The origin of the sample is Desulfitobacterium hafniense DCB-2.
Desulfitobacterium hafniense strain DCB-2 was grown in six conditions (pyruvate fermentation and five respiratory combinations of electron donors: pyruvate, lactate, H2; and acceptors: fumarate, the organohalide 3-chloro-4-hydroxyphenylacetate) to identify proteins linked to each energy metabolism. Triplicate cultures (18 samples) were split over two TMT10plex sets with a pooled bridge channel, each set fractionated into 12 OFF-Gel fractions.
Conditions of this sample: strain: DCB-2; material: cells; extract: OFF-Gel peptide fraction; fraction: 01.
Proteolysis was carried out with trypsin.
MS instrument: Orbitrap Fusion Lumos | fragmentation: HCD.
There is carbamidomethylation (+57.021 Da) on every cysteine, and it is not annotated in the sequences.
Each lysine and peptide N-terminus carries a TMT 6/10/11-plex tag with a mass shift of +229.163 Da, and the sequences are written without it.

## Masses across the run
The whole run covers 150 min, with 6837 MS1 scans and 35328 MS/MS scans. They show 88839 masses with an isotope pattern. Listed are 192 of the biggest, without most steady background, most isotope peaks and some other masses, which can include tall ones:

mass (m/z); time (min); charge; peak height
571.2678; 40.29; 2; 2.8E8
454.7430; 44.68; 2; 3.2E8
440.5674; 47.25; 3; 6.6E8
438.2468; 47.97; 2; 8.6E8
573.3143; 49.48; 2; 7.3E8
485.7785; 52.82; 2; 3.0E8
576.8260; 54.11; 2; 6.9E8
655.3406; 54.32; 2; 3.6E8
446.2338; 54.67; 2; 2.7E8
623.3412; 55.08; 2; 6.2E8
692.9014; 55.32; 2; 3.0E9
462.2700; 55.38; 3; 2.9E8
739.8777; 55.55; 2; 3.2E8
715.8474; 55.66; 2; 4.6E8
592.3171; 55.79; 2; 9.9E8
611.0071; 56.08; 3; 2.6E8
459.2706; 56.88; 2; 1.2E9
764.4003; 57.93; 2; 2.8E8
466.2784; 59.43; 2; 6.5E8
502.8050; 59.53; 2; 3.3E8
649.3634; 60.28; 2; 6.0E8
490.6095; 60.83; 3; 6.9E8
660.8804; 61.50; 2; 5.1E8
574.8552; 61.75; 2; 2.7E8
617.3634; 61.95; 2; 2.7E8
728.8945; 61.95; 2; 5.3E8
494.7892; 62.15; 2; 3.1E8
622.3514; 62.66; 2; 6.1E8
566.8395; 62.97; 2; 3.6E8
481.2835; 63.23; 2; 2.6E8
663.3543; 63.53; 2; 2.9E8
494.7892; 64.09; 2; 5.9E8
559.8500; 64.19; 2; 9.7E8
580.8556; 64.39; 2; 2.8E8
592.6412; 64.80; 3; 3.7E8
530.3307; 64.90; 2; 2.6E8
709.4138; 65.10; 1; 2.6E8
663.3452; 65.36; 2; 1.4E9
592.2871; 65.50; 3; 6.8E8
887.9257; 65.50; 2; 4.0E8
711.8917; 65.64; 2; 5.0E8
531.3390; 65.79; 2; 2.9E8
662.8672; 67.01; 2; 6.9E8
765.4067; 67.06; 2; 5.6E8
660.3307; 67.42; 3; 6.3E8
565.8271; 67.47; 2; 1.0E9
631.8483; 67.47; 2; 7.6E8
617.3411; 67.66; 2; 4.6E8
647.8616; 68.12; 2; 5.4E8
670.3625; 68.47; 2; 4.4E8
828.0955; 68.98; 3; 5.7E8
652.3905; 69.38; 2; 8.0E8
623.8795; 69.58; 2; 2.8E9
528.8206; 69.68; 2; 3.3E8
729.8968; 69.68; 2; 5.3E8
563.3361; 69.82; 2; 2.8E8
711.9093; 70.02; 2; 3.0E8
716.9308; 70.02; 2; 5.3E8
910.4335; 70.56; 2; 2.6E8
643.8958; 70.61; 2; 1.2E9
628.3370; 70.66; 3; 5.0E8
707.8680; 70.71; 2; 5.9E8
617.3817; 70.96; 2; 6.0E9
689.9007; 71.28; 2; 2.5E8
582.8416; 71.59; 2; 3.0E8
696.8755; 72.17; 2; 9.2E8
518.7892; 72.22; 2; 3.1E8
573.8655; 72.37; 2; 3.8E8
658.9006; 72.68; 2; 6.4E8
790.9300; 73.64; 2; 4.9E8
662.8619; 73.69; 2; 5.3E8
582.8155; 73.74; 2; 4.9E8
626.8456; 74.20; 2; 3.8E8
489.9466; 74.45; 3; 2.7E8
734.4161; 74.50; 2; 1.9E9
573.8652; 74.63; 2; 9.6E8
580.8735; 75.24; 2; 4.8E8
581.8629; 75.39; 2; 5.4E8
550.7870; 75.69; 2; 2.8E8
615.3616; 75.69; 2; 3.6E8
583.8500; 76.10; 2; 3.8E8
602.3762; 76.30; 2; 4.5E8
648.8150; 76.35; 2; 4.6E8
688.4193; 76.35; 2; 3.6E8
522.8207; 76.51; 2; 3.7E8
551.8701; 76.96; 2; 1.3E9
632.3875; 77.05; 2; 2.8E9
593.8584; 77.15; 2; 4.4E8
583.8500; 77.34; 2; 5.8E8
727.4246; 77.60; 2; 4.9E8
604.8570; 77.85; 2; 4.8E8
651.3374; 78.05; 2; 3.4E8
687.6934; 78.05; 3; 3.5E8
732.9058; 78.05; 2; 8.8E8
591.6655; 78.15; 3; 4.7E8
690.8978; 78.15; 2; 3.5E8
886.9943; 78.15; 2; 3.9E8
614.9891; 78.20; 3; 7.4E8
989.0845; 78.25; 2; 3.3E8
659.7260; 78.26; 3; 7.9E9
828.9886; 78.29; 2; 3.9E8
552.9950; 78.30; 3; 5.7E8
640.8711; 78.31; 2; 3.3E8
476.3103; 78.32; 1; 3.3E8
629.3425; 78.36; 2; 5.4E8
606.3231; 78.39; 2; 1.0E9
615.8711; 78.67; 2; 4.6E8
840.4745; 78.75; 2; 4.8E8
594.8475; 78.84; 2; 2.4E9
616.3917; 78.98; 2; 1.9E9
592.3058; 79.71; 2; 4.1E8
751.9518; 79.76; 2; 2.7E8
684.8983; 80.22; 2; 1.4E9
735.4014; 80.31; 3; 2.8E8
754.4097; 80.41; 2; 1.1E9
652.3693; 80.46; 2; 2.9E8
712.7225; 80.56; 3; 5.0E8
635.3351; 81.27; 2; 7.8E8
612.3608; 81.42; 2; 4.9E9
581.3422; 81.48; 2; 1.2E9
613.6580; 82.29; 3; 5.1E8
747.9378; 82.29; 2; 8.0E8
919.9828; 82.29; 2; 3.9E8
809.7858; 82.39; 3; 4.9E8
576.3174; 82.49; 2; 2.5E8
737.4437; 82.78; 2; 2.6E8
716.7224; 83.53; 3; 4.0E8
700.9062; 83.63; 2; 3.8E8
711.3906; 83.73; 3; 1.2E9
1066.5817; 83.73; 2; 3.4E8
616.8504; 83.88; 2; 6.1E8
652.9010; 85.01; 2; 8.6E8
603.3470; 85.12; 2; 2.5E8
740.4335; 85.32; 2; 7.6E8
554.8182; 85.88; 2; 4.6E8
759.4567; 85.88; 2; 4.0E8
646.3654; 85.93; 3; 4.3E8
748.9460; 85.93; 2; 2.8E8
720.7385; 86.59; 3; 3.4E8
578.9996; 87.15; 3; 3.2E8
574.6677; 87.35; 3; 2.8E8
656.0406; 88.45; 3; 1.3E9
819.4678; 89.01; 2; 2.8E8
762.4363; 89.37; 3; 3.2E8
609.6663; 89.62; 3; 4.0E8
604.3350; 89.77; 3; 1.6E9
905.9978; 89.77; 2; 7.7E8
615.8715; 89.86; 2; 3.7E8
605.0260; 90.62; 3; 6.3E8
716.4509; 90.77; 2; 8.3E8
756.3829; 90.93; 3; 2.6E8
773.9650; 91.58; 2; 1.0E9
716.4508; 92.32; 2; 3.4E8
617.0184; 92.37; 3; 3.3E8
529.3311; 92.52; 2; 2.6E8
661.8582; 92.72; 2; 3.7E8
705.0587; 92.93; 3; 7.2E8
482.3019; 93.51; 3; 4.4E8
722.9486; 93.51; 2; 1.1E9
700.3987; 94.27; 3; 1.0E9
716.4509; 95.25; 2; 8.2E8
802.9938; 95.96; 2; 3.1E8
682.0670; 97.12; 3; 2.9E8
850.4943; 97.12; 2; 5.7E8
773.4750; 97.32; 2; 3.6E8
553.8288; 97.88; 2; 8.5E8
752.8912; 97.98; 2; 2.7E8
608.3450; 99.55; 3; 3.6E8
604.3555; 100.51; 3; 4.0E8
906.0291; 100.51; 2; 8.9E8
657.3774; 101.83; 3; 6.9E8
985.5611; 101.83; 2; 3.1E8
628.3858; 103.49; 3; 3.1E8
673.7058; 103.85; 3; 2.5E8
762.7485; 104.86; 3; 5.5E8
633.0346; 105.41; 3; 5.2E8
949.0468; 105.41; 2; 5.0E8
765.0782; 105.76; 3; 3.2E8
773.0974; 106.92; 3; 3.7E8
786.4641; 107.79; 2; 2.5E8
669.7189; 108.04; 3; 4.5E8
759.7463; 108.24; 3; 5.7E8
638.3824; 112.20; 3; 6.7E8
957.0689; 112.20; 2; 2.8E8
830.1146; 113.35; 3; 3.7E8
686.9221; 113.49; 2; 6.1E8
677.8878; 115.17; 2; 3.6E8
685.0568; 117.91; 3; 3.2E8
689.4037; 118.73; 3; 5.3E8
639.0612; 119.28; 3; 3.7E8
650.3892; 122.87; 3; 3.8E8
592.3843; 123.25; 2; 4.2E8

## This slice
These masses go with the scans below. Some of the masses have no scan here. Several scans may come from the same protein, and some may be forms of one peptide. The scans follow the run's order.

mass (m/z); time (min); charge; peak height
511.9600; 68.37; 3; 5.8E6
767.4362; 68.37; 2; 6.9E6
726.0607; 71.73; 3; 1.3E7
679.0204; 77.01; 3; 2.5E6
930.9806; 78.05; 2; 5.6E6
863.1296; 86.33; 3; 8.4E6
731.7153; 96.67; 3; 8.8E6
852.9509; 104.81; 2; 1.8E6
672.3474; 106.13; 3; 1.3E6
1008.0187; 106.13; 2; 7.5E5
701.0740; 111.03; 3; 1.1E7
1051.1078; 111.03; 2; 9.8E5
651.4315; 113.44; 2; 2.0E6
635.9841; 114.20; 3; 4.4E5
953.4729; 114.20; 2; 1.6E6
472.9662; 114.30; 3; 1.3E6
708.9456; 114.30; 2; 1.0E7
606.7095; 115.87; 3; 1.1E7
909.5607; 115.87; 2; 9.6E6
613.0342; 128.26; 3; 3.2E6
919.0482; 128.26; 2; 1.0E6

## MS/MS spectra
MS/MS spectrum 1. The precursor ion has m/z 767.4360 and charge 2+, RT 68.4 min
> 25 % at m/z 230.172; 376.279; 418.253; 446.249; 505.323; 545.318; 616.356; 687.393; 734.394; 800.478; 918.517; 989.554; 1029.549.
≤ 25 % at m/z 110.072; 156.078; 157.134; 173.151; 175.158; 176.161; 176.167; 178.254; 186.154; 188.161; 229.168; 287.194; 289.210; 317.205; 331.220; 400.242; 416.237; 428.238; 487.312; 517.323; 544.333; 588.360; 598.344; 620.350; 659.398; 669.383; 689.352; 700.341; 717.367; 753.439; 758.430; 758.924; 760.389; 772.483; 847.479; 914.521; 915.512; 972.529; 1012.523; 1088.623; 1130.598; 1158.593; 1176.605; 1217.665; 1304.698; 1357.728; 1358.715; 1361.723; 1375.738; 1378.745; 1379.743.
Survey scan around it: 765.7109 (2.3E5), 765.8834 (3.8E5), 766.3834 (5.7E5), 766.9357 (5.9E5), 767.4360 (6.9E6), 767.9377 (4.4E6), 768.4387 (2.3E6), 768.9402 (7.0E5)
Ions assigned: y1 +K = 376.279; y2 +E = 505.323; y3 +D = 620.350; y4 +N = 734.394; y5 +I = 847.479; y6 +A = 918.517; y7 +A = 989.554; y8 +V = 1088.623; y9 +E = 1217.665; b1 +S = 317.205; b2 +E = 446.249; b3 +V = 545.318; b4 +A = 616.356; b5 +A = 687.393; b6 +I = 800.478; b7 +N = 914.521; b8 +D = 1029.549; b9 +E = 1158.593; y2-H2O = 487.312; y4-NH3 = 717.367; y7-NH3 = 972.529; b2-H2O = 428.238; b4-H2O = 598.344; b5-H2O = 669.383; b8-NH3 = 1012.523; a1 = 289.210; a2 = 418.253; a3 = 517.323; a4 = 588.360; a5 = 659.398; a6 = 772.483; a9 = 1130.598; precursor-H2O++ = 758.430; precursor-NH3++ = 758.924; intact tag = 230.172
Peptide call: SEVAAINDEK
Confidence: 99%
Source protein: Phosphoglucomutase (Dhaf_2815, B8FXC0)

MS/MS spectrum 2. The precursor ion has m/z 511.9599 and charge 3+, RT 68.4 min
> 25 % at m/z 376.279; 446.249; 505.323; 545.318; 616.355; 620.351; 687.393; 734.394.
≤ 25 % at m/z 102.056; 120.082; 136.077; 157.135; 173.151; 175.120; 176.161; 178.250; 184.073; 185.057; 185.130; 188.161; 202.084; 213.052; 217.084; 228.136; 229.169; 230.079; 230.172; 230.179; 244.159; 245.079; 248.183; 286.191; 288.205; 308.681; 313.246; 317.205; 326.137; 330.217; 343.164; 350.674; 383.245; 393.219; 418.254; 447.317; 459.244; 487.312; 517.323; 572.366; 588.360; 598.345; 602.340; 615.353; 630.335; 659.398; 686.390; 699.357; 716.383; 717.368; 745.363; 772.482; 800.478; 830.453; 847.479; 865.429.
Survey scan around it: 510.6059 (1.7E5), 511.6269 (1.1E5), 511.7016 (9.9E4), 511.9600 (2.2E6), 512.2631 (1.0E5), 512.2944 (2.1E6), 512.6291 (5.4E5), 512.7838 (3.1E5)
Same neutral mass as scan 1, at another charge and at about the same time. The peaks in common include scan 1's b4, b5, b6, y1, y2, y3, y4 and y5.
Ions assigned: y1 +K = 376.279; y2 +E = 505.323; y3 +D = 620.351; y4 +N = 734.394; y5 +I = 847.479; b1 +S = 317.205; b2 +E = 446.249; b3 +V = 545.318; b4 +A = 616.355; b5 +A = 687.393; b6 +I = 800.478; y2-H2O = 487.312; y2-H2O++ = 244.159; y3-H2O = 602.340; y4-H2O = 716.383; y4-NH3 = 717.368; y5-NH3 = 830.453; b4-H2O = 598.345; a2 = 418.254; a3 = 517.323; a4 = 588.360; a5 = 659.398; a6 = 772.482; internal AI-CO = 157.135; internal AI = 185.130; internal ND-CO = 202.084; internal DE-CO = 217.084; internal IN = 228.136; internal ND = 230.079; internal DE = 245.079; internal IND = 343.164; immonium E = 102.056; intact tag = 230.172
Peptide call: SEVAAINDEK
Confidence: 99%
Source protein: Phosphoglucomutase (Dhaf_2815, B8FXC0)

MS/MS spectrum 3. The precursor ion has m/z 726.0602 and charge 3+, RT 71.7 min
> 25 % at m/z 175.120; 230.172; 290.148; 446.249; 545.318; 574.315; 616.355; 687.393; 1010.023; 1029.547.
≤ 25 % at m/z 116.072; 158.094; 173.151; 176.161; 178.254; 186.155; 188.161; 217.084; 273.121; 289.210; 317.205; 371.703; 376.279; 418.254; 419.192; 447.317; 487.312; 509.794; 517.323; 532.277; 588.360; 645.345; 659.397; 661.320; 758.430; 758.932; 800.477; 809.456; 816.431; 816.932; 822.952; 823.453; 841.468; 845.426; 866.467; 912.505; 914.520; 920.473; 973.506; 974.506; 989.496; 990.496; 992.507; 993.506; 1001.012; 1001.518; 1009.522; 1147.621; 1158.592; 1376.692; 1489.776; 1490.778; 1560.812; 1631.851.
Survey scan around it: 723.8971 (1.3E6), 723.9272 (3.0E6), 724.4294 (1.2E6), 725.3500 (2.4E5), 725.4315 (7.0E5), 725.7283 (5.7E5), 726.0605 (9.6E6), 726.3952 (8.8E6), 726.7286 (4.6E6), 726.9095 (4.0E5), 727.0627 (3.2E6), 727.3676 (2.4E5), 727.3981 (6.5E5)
Relative to scan 2, the neutral mass is about 642.30 Da heavier. Shared peaks include that scan's b1, b2, b3, b4, b5 and b6. Moved by the same mass: scan 2's y2 to 1147.621 (y7 here), y4 to 1376.692 (y9 here), y5 to 1489.776 (y10 here).
Ions assigned: y1 +R = 175.120; y2 +D = 290.148; y3 +E = 419.192; y4 +I = 532.277; y5 +E = 661.320; y6++ +K = 509.794; y7 +E = 1147.621; y7++ = 574.315; y9 +ND = 1376.692; y10 +I = 1489.776; y11 +A = 1560.812; y12 +A = 1631.851; y12++ = 816.431; b1 +S = 317.205; b2 +E = 446.249; b3 +V = 545.318; b4 +A = 616.355; b5 +A = 687.393; b6 +I = 800.477; b7 +N = 914.520; b8 +D = 1029.547; b9 +E = 1158.592; b10++ +K = 758.430; b11++ +E = 822.952; y1-NH3 = 158.094; y2-NH3 = 273.121; a1 = 289.210; a2 = 418.254; a3 = 517.323; a4 = 588.360; a5 = 659.397; internal EK = 487.312; intact tag = 230.172; b10++ iso1 = 758.932; y12++ iso1 = 816.932; b11++ iso1 = 823.453; y10 iso1 = 1490.778
Peptide call: SEVAAINDEKEIEDR
Confidence: 99%
Source protein: Phosphoglucomutase (Dhaf_2815, B8FXC0)

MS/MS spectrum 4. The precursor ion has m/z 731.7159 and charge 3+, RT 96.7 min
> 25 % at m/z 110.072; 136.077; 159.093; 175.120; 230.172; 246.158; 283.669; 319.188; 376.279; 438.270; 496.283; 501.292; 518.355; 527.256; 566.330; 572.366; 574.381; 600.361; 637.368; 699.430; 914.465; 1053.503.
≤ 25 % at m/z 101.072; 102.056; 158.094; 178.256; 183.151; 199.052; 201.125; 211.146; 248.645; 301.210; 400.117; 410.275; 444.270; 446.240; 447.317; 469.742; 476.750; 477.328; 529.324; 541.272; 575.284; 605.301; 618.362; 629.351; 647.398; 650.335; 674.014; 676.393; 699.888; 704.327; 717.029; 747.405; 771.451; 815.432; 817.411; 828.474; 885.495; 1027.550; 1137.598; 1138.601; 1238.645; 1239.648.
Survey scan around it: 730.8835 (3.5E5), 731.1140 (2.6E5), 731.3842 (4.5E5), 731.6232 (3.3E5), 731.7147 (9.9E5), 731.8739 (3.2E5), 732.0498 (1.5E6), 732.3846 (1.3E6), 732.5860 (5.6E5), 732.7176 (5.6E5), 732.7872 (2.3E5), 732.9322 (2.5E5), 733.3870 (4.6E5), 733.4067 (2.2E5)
Ions assigned: y1 +R = 175.120; y2 +A = 246.158; y4 +AE = 446.240; y5 +E = 575.284; y6 +E = 704.327; y7 +L = 817.411; y8 +P = 914.465; y9 +L = 1027.550; b1 +A = 301.210; b2 +H = 438.270; b3 +Q = 566.330; b3++ = 283.669; b4 +A = 637.368; b4++ = 319.188; b6++ +WD = 469.742; b7 +D = 1053.503; b7++ = 527.256; y1-NH3 = 158.094; y11-NH3 = 1238.645; a2 = 410.275; internal LP-CO = 183.151; internal LP = 211.146; immonium Q = 101.072; immonium E = 102.056; immonium H = 110.072; immonium W = 159.093; intact tag = 230.172; y11-NH3 iso1 = 1239.648
Peptide call: AHQAWDDILPLEEAEAR
Confidence: 99%
Source protein: Phosphoglucomutase (Dhaf_2815, B8FXC0)

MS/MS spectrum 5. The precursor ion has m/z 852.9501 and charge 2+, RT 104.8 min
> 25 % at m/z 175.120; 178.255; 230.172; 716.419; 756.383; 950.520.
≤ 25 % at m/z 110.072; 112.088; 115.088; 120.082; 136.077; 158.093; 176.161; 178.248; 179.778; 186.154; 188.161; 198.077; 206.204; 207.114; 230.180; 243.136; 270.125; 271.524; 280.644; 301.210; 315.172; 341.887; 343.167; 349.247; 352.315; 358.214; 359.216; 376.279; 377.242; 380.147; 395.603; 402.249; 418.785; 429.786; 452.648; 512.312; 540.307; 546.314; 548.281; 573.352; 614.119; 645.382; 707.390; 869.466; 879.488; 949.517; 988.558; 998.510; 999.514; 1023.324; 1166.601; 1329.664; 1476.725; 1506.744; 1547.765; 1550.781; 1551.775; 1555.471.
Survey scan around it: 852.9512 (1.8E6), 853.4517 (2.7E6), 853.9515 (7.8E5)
Ions assigned: y1 +R = 175.120; y4 +GGL = 402.249; y7 +FGT = 707.390; y9 +LE = 949.517; b1 +F = 377.242; b2 +Y = 540.307; b4 +TD = 756.383; b5 +L = 869.466; b6 +E = 998.510; y1-NH3 = 158.093; a1 = 349.247; a2 = 512.312; internal YTD = 380.147; immonium R-NH3 = 112.088; immonium F = 120.082; immonium Y = 136.077; intact tag = 230.172; b6 iso1 = 999.514
Peptide call: FYTDLEFGTGGLR
Confidence: 99%
Source protein: Phosphoglucomutase (Dhaf_2815, B8FXC0)

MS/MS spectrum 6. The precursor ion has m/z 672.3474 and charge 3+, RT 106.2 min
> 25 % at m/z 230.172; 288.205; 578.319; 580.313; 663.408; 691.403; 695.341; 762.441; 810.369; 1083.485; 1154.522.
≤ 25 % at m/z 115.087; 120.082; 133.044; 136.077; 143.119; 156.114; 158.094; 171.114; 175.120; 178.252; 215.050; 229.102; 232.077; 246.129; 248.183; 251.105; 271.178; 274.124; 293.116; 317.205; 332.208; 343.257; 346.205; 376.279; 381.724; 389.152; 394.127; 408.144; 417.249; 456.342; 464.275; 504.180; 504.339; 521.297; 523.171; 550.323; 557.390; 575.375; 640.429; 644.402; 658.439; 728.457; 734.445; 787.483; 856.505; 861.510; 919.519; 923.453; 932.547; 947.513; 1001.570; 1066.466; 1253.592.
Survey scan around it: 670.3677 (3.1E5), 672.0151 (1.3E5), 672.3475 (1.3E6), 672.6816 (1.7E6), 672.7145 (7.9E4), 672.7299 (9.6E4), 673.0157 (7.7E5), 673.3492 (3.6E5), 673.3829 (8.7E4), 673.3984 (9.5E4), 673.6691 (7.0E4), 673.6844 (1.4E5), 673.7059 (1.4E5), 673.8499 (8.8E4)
Ions assigned: y1 +R = 175.120; y2 +L = 288.205; y3 +E = 417.249; y4 +Y = 580.313; y5 +D = 695.341; y6 +D = 810.369; y7 +I = 923.453; y8 +C = 1083.485; y9 +A = 1154.522; y10 +V = 1253.592; b1 +S = 317.205; b2 +F = 464.275; b3 +G = 521.297; b4 +G = 578.319; b5 +I = 691.403; b6 +A = 762.441; b7 +V = 861.510; b8 +A = 932.547; y1-NH3 = 158.094; y2-NH3 = 271.178; y8-NH3 = 1066.466; a4 = 550.323; a5 = 663.408; a6 = 734.445; internal GI-CO = 143.119; internal GI = 171.114; internal AC = 232.077; internal CI-CO = 246.129; internal CI = 274.124; internal YE = 293.116; internal CID = 389.152; internal DDY = 394.127; internal DYE = 408.144; internal CIDD = 504.180; internal DDYE = 523.171; immonium F = 120.082; immonium C(cam) = 133.044; immonium Y = 136.077; intact tag = 230.172
Peptide call: SFGGIAVACIDDYELR
Confidence: 99%
Source protein: Phosphoglucomutase (Dhaf_2815, B8FXC0)

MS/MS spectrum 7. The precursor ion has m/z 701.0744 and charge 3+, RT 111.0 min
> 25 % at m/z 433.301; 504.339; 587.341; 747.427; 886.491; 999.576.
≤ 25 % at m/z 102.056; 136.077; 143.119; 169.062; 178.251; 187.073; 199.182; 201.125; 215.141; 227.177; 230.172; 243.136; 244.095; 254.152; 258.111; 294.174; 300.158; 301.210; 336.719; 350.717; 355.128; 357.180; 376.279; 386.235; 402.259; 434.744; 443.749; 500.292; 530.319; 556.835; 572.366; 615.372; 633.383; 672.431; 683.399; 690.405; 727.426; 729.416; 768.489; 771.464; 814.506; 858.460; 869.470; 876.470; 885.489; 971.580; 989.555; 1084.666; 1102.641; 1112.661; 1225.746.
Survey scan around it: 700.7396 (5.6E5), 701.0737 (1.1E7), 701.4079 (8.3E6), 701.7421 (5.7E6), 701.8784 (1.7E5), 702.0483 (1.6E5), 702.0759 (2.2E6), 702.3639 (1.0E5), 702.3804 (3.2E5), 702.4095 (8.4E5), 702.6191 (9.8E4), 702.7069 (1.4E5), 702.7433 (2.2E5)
Ions assigned: y1 +K = 376.279; y2 +G = 433.301; y3 +A = 504.339; y4 +E = 633.383; y5 +G = 690.405; y6 +G = 747.427; y7 +E = 876.470; y8 +L = 989.555; y9 +I = 1102.641; b1 +A = 301.210; b2 +T = 402.259; b3 +Q = 530.319; b4 +G = 587.341; b6 +LA = 771.464; b7 +D = 886.491; b8 +L = 999.576; b9 +I = 1112.661; b10 +L = 1225.746; y4-H2O = 615.372; y6-H2O = 729.416; y7-H2O = 858.460; b5-NH3 = 683.399; b7-NH3 = 869.470; a8 = 971.580; a9 = 1084.666; internal AD = 187.073; internal LI-CO = 199.182; internal LE-CO = 215.141; internal LI = 227.177; internal LE = 243.136; internal EGG = 244.095; internal GEA = 258.111; internal LAD = 300.158; internal GLAD = 357.180; immonium E = 102.056; intact tag = 230.172
Peptide call: ATQGLADLILEGGEAGK
Confidence: 99%
Source protein: Phosphoglucomutase (Dhaf_2815, B8FXC0)

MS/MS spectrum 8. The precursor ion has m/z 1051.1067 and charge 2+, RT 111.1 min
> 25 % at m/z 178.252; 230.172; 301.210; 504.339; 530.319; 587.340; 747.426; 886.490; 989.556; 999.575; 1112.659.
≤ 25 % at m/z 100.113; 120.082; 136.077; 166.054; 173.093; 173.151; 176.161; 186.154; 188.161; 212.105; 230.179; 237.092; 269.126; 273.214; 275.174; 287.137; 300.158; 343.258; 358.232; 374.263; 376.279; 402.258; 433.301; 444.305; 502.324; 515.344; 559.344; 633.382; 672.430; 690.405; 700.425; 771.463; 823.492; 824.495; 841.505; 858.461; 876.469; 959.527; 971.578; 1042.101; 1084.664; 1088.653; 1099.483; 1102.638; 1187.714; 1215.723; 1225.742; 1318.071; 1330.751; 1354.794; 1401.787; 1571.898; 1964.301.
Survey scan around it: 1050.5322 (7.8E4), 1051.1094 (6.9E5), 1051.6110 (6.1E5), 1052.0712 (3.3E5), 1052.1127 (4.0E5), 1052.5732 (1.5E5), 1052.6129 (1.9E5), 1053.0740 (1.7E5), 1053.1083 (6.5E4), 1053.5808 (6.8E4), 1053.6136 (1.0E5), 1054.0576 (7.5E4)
Same neutral mass as scan 7, at another charge and at about the same time. Recurring here: that scan's y2, y3, y4, y5, y6, y7, y8 and y9.
Ions assigned: y1 +K = 376.279; y2 +G = 433.301; y3 +A = 504.339; y4 +E = 633.382; y5 +G = 690.405; y6 +G = 747.426; y7 +E = 876.469; y8 +L = 989.556; y9 +I = 1102.638; y10 +L = 1215.723; y11 +D = 1330.751; y12 +A = 1401.787; y14 +GL = 1571.898; b1 +A = 301.210; b2 +T = 402.258; b3 +Q = 530.319; b4 +G = 587.340; b5 +L = 700.425; b6 +A = 771.463; b7 +D = 886.490; b8 +L = 999.575; b9 +I = 1112.659; b10 +L = 1225.742; b11 +E = 1354.794; y7-H2O = 858.461; a1 = 273.214; a2 = 374.263; a3 = 502.324; a4 = 559.344; a5 = 672.430; a8 = 971.578; a9 = 1084.664; precursor-H2O++ = 1042.101; internal TQG-H2O = 269.126; internal TQG = 287.137; internal LAD = 300.158; intact tag = 230.172
Peptide call: ATQGLADLILEGGEAGK
Confidence: 99%
Source protein: Phosphoglucomutase (Dhaf_2815, B8FXC0)

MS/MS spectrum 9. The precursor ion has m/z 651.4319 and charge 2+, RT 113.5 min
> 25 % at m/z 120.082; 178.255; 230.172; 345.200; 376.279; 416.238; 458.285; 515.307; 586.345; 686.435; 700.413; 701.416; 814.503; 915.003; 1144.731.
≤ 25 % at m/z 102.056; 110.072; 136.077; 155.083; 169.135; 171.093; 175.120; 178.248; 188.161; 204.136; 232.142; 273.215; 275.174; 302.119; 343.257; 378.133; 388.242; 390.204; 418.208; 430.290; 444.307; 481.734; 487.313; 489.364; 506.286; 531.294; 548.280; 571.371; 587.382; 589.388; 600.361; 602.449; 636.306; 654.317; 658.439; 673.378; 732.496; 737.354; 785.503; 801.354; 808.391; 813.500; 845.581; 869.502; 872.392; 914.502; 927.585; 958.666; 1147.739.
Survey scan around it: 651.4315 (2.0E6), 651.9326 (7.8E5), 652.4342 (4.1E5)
Ions assigned: y1 +K = 376.279; y2 +I = 489.364; y3 +L = 602.449; b1 +D = 345.200; b2 +L = 458.285; b3 +L = 571.371; b4 +E = 700.413; b5 +L = 813.500; a2 = 430.290; a5 = 785.503; immonium E = 102.056; intact tag = 230.172
Peptide call: DLLELIK
Confidence: 95%
Source protein: Phosphoglucomutase (Dhaf_2815, B8FXC0)

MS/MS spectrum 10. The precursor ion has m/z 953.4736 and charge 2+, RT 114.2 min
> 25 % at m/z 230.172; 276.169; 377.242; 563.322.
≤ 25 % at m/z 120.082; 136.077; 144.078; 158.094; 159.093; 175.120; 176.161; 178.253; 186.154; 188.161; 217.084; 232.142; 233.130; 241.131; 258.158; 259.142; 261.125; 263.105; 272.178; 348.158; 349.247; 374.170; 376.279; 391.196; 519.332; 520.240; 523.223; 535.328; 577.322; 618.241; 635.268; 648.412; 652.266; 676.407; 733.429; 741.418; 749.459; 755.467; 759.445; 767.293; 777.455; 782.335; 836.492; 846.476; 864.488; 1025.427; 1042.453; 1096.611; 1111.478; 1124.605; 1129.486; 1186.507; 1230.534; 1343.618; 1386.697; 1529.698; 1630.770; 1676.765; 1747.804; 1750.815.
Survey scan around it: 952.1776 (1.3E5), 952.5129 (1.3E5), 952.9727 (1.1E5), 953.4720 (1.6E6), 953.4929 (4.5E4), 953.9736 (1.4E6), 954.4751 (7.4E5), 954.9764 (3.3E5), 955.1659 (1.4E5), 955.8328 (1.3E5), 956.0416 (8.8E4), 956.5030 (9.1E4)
Ions assigned: y1 +R = 175.120; y2 +T = 276.169; y3 +D = 391.196; y4 +E = 520.240; y5 +D = 635.268; y6 +F = 782.335; y8 +PY = 1042.453; y9 +S = 1129.486; y10 +T = 1230.534; y11 +L = 1343.618; y12 +W = 1529.698; b1 +F = 377.242; b2 +W = 563.322; b3 +L = 676.407; b4 +T = 777.455; b5 +S = 864.488; b7 +PY = 1124.605; b9 +FD = 1386.697; b11 +ED = 1630.770; y1-NH3 = 158.094; y2-H2O = 258.158; y2-NH3 = 259.142; y3-NH3 = 374.170; y5-NH3 = 618.241; y8-NH3 = 1025.427; y9-H2O = 1111.478; b4-H2O = 759.445; b5-H2O = 846.476; a1 = 349.247; a2 = 535.328; a3 = 648.412; a4 = 749.459; a5 = 836.492; a7 = 1096.611; internal DT = 217.084; internal PY-CO = 233.130; internal PY = 261.125; internal FD = 263.105; internal SPY = 348.158; internal PYFD = 523.223; internal PYFDE = 652.266; internal PYFDED = 767.293; immonium F = 120.082; immonium Y = 136.077; immonium W = 159.093; intact tag = 230.172
Peptide call: FWLTSPYFDEDTR
Confidence: 99%
Source protein: Phosphoglucomutase (Dhaf_2815, B8FXC0)

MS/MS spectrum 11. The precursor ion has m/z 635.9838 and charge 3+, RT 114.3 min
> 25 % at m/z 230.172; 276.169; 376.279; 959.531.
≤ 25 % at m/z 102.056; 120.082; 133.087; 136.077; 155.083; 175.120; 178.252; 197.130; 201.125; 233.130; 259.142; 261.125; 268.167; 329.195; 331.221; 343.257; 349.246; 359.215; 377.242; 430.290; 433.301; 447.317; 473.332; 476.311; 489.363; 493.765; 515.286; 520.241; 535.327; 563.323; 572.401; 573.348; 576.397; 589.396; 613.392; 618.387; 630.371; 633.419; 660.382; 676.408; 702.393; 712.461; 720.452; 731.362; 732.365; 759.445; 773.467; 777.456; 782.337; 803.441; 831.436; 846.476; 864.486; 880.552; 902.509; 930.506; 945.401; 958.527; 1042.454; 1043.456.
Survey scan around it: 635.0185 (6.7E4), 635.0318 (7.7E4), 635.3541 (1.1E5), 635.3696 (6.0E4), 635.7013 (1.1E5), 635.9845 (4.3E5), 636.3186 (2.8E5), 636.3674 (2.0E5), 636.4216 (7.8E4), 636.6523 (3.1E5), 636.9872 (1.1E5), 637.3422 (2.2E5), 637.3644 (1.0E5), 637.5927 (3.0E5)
Same neutral mass as scan 10, in a different charge state and at about the same time. The peaks in common include scan 10's b3, b4, b5, y1, y2, y4, y6 and y8.
Ions assigned: y1 +R = 175.120; y2 +T = 276.169; y4 +ED = 520.241; y6 +FD = 782.337; y7 +Y = 945.401; y8 +P = 1042.454; b1 +F = 377.242; b2 +W = 563.323; b3 +L = 676.408; b4 +T = 777.456; b5 +S = 864.486; y2-NH3 = 259.142; b4-H2O = 759.445; b5-H2O = 846.476; a1 = 349.246; a2 = 535.327; immonium E = 102.056; immonium F = 120.082; immonium Y = 136.077; intact tag = 230.172; y8 iso1 = 1043.456
Peptide call: FWLTSPYFDEDTR
Confidence: 99%
Source protein: Phosphoglucomutase (Dhaf_2815, B8FXC0)

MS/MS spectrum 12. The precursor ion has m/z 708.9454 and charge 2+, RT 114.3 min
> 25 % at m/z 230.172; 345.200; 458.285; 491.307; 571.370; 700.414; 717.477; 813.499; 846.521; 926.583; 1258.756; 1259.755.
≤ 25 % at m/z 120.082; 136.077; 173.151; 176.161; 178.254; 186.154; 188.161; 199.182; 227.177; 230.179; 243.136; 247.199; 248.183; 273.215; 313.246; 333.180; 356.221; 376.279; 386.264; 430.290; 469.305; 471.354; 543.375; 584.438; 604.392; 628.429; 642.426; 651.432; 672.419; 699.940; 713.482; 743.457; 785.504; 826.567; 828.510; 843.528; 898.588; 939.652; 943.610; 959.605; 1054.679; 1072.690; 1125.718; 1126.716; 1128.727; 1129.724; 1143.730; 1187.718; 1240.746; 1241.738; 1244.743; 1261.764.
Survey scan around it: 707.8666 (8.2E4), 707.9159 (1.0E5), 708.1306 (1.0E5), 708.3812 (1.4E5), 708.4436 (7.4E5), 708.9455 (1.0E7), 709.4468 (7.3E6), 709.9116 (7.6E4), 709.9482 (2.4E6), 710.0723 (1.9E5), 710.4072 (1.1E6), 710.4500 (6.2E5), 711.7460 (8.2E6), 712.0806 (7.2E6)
Compared with scan 9, the neutral mass is about 115.03 Da heavier. The peaks in common include that scan's b1, b2, b3, b4 and b5. Shifted by that mass: scan 9's y1 to 491.307 (y2 here), y2 to 604.392 (y3 here), y3 to 717.477 (y4 here).
Ions assigned: y2 +KD = 491.307; y3 +I = 604.392; y4 +L = 717.477; y5 +E = 846.521; y6 +L = 959.605; y7 +L = 1072.690; b1 +D = 345.200; b2 +L = 458.285; b3 +L = 571.370; b4 +E = 700.414; b5 +L = 813.499; b6 +I = 926.583; b7++ +K = 642.426; y5-H2O = 828.510; y7-H2O = 1054.679; a2 = 430.290; a3 = 543.375; a4 = 672.419; a5 = 785.504; a6 = 898.588; precursor-H2O++ = 699.940; internal LL-CO = 199.182; internal LL = 227.177; internal LE = 243.136; internal LLE = 356.221; internal LLEL = 469.305; internal IK = 471.354; internal LIK = 584.438; internal ELIK = 713.482; intact tag = 230.172
Peptide call: DLLELIKD
Confidence: 99%
Source protein: Phosphoglucomutase (Dhaf_2815, B8FXC0)

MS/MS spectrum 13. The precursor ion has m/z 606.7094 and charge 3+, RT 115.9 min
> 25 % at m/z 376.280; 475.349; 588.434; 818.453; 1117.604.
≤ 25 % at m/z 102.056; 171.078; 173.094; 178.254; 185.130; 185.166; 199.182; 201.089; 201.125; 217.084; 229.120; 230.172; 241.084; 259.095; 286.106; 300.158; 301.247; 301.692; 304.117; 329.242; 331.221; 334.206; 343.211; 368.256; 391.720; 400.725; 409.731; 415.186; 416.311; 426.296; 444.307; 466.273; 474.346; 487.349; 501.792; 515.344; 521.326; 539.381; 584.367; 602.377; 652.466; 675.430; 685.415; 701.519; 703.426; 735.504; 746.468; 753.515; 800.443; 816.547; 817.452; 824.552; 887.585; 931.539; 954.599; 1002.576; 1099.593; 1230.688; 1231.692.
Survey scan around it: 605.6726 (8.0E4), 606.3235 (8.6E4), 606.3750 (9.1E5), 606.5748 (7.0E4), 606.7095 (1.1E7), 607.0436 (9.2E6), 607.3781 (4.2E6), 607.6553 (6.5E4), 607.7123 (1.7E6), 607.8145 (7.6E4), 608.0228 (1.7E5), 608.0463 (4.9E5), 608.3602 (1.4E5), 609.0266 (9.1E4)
Ions assigned: y1 +K = 376.280; y2 +V = 475.349; y3 +L = 588.434; y4 +L = 701.519; y5 +D = 816.547; y6 +A = 887.585; b1 +T = 331.221; b2 +I = 444.307; b3 +A = 515.344; b4 +S = 602.377; b5 +T = 703.426; b6 +D = 818.453; b7 +L = 931.539; b8 +A = 1002.576; b9 +D = 1117.604; b10 +L = 1230.688; b2-H2O = 426.296; b4-H2O = 584.367; b5-H2O = 685.415; b6-H2O = 800.443; b9-H2O = 1099.593; a2 = 416.311; a3 = 487.349; a5 = 675.430; internal IA = 185.130; internal DL-CO = 201.125; internal TD = 217.084; internal DL = 229.120; internal STD-H2O = 286.106; internal DLA = 300.158; internal STD = 304.117; internal DLAD = 415.186; intact tag = 230.172; b10 iso1 = 1231.692
Peptide call: TIASTDLADLLVK
Confidence: 99%
Source protein: Phosphoglucomutase (Dhaf_2815, B8FXC0)

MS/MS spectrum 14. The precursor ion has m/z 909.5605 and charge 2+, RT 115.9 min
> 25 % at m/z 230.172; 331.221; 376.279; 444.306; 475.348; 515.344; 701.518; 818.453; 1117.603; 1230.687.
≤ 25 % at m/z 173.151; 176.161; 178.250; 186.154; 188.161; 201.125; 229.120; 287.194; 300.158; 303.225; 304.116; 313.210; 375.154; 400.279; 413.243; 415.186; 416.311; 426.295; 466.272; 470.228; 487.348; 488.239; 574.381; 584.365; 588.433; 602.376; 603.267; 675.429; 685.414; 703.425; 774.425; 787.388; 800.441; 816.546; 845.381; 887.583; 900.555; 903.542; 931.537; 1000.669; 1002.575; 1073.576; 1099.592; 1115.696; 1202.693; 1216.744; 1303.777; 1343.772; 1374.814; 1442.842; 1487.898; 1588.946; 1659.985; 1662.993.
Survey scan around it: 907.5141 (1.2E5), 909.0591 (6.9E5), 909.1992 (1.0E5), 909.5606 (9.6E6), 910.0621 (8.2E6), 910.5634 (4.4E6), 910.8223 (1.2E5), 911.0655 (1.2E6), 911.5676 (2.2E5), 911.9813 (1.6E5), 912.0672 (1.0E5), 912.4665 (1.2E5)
The same neutral mass as scan 13, at another charge and at about the same time. Shared peaks include that scan's b9, b10, y1, y2, y3, y4, y5 and y6.
Ions assigned: y1 +K = 376.279; y2 +V = 475.348; y3 +L = 588.433; y4 +L = 701.518; y5 +D = 816.546; y6 +A = 887.583; y7 +L = 1000.669; y8 +D = 1115.696; y9 +T = 1216.744; y10 +S = 1303.777; y11 +A = 1374.814; y12 +I = 1487.898; b1 +T = 331.221; b2 +I = 444.306; b3 +A = 515.344; b4 +S = 602.376; b5 +T = 703.425; b6 +D = 818.453; b7 +L = 931.537; b8 +A = 1002.575; b9 +D = 1117.603; b10 +L = 1230.687; b11 +L = 1343.772; b12 +V = 1442.842; b2-H2O = 426.295; b4-H2O = 584.365; b5-H2O = 685.414; b6-H2O = 800.441; b9-H2O = 1099.592; a1 = 303.225; a2 = 416.311; a3 = 487.348; a4 = 574.381; a5 = 675.429; a7 = 903.542; a10 = 1202.693; precursor-H2O++ = 900.555; internal DL-CO = 201.125; internal DL = 229.120; internal DLA = 300.158; internal STD = 304.116; internal ASTD = 375.154; internal LADL = 413.243; internal DLAD = 415.186; intact tag = 230.172
Peptide call: TIASTDLADLLVK
Confidence: 99%
Source protein: Phosphoglucomutase (Dhaf_2815, B8FXC0)

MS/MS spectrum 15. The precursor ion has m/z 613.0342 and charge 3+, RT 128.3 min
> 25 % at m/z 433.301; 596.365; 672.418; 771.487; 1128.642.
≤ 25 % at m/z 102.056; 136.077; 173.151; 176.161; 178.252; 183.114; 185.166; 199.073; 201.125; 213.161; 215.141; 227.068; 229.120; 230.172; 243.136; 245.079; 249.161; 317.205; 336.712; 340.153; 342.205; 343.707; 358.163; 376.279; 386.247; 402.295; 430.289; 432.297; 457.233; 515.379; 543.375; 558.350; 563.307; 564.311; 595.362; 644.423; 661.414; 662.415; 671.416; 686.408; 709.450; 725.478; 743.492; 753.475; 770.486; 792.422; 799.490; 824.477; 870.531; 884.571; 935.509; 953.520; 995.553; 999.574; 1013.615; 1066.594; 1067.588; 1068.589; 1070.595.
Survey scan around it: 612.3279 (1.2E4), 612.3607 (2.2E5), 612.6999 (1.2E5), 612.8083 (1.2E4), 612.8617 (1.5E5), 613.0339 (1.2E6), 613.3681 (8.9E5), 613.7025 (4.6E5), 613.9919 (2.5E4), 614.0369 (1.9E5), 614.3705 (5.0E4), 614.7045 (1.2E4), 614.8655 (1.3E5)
Ions assigned: y1 +K = 376.279; y2 +G = 433.301; y3 +Y = 596.365; y4 +I = 709.450; y5 +D = 824.477; y6 +E = 953.520; b1 +S = 317.205; b2 +L = 430.289; b3 +L = 543.375; b4 +E = 672.418; b5 +V = 771.487; b6 +L = 884.571; b7 +E = 1013.615; b8 +D = 1128.642; y6-H2O = 935.509; b5-H2O = 753.475; a2 = 402.295; a3 = 515.379; a4 = 644.423; a5 = 743.492; internal VL-CO = 185.166; internal EV-CO = 201.125; internal VL = 213.161; internal LE-CO = 215.141; internal ED-H2O = 227.068; internal EV = 229.120; internal LE = 243.136; internal ED = 245.079; internal LED-H2O = 340.153; internal LEV = 342.205; internal LED = 358.163; internal VLED = 457.233; immonium E = 102.056; immonium Y = 136.077; intact tag = 230.172
Peptide call: SLLEVLEDIYGK
Confidence: 99%
Source protein: Phosphoglucomutase (Dhaf_2815, B8FXC0)

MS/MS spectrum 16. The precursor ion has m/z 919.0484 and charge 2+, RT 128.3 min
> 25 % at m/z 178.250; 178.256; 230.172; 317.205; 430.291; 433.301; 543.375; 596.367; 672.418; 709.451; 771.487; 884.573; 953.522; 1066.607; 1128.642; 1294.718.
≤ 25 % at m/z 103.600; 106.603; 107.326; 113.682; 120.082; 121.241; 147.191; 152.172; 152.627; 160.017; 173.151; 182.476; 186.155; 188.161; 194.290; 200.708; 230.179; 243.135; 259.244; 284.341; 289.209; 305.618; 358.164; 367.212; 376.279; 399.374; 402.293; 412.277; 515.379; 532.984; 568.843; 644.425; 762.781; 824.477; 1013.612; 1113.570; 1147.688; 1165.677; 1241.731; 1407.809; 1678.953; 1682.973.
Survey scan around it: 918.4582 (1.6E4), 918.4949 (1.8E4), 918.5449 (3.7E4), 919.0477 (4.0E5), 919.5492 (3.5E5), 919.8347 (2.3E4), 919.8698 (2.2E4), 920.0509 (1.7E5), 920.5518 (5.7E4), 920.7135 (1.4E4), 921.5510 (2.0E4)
The same neutral mass as scan 15, at another charge and at about the same time. Shared peaks include scan 15's b7, b8, y1, y2, y3, y4, y5 and y6.
Ions assigned: y1 +K = 376.279; y2 +G = 433.301; y3 +Y = 596.367; y4 +I = 709.451; y5 +D = 824.477; y6 +E = 953.522; y7 +L = 1066.607; y8 +V = 1165.677; y9 +E = 1294.718; y10 +L = 1407.809; b1 +S = 317.205; b2 +L = 430.291; b3 +L = 543.375; b4 +E = 672.418; b5 +V = 771.487; b6 +L = 884.573; b7 +E = 1013.612; b8 +D = 1128.642; b9 +I = 1241.731; b2-H2O = 412.277; a1 = 289.209; a2 = 402.293; a3 = 515.379; a4 = 644.425; internal LE = 243.135; internal LED = 358.164; intact tag = 230.172
Peptide call: SLLEVLEDIYGK
Confidence: 99%
Source protein: Phosphoglucomutase (Dhaf_2815, B8FXC0)

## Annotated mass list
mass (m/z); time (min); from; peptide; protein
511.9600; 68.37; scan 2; SEVAAINDEK; Phosphoglucomutase (B8FXC0)
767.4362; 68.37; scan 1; SEVAAINDEK; Phosphoglucomutase (B8FXC0)
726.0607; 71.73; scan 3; SEVAAINDEKEIEDR; Phosphoglucomutase (B8FXC0)
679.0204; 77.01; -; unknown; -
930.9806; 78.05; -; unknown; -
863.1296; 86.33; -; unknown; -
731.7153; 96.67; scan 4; AHQAWDDILPLEEAEAR; Phosphoglucomutase (B8FXC0)
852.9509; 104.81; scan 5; FYTDLEFGTGGLR; Phosphoglucomutase (B8FXC0)
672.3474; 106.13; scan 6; SFGGIAVACIDDYELR; Phosphoglucomutase (B8FXC0)
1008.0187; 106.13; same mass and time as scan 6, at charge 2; SFGGIAVACIDDYELR; Phosphoglucomutase (B8FXC0)
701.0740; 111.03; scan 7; ATQGLADLILEGGEAGK; Phosphoglucomutase (B8FXC0)
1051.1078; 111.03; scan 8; ATQGLADLILEGGEAGK; Phosphoglucomutase (B8FXC0)
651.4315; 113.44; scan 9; DLLELIK; Phosphoglucomutase (B8FXC0)
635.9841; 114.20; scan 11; FWLTSPYFDEDTR; Phosphoglucomutase (B8FXC0)
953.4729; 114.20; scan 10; FWLTSPYFDEDTR; Phosphoglucomutase (B8FXC0)
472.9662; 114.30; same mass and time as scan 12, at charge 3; DLLELIKD; Phosphoglucomutase (B8FXC0)
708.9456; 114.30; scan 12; DLLELIKD; Phosphoglucomutase (B8FXC0)
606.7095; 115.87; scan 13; TIASTDLADLLVK; Phosphoglucomutase (B8FXC0)
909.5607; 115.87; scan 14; TIASTDLADLLVK; Phosphoglucomutase (B8FXC0)
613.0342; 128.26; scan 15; SLLEVLEDIYGK; Phosphoglucomutase (B8FXC0)
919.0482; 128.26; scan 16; SLLEVLEDIYGK; Phosphoglucomutase (B8FXC0)

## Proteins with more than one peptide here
- Scans 1, 2, 3, 4, 5, 6, 7, 8, 9, 10, 11, 12, 13, 14, 15 and 16: 11 peptides of Phosphoglucomutase (Dhaf_2815, B8FXC0). These scans cover residues 8-48, 66-82, 177-193, 354-366, 439-450, 486-501 and 568-575 of its 575 residues.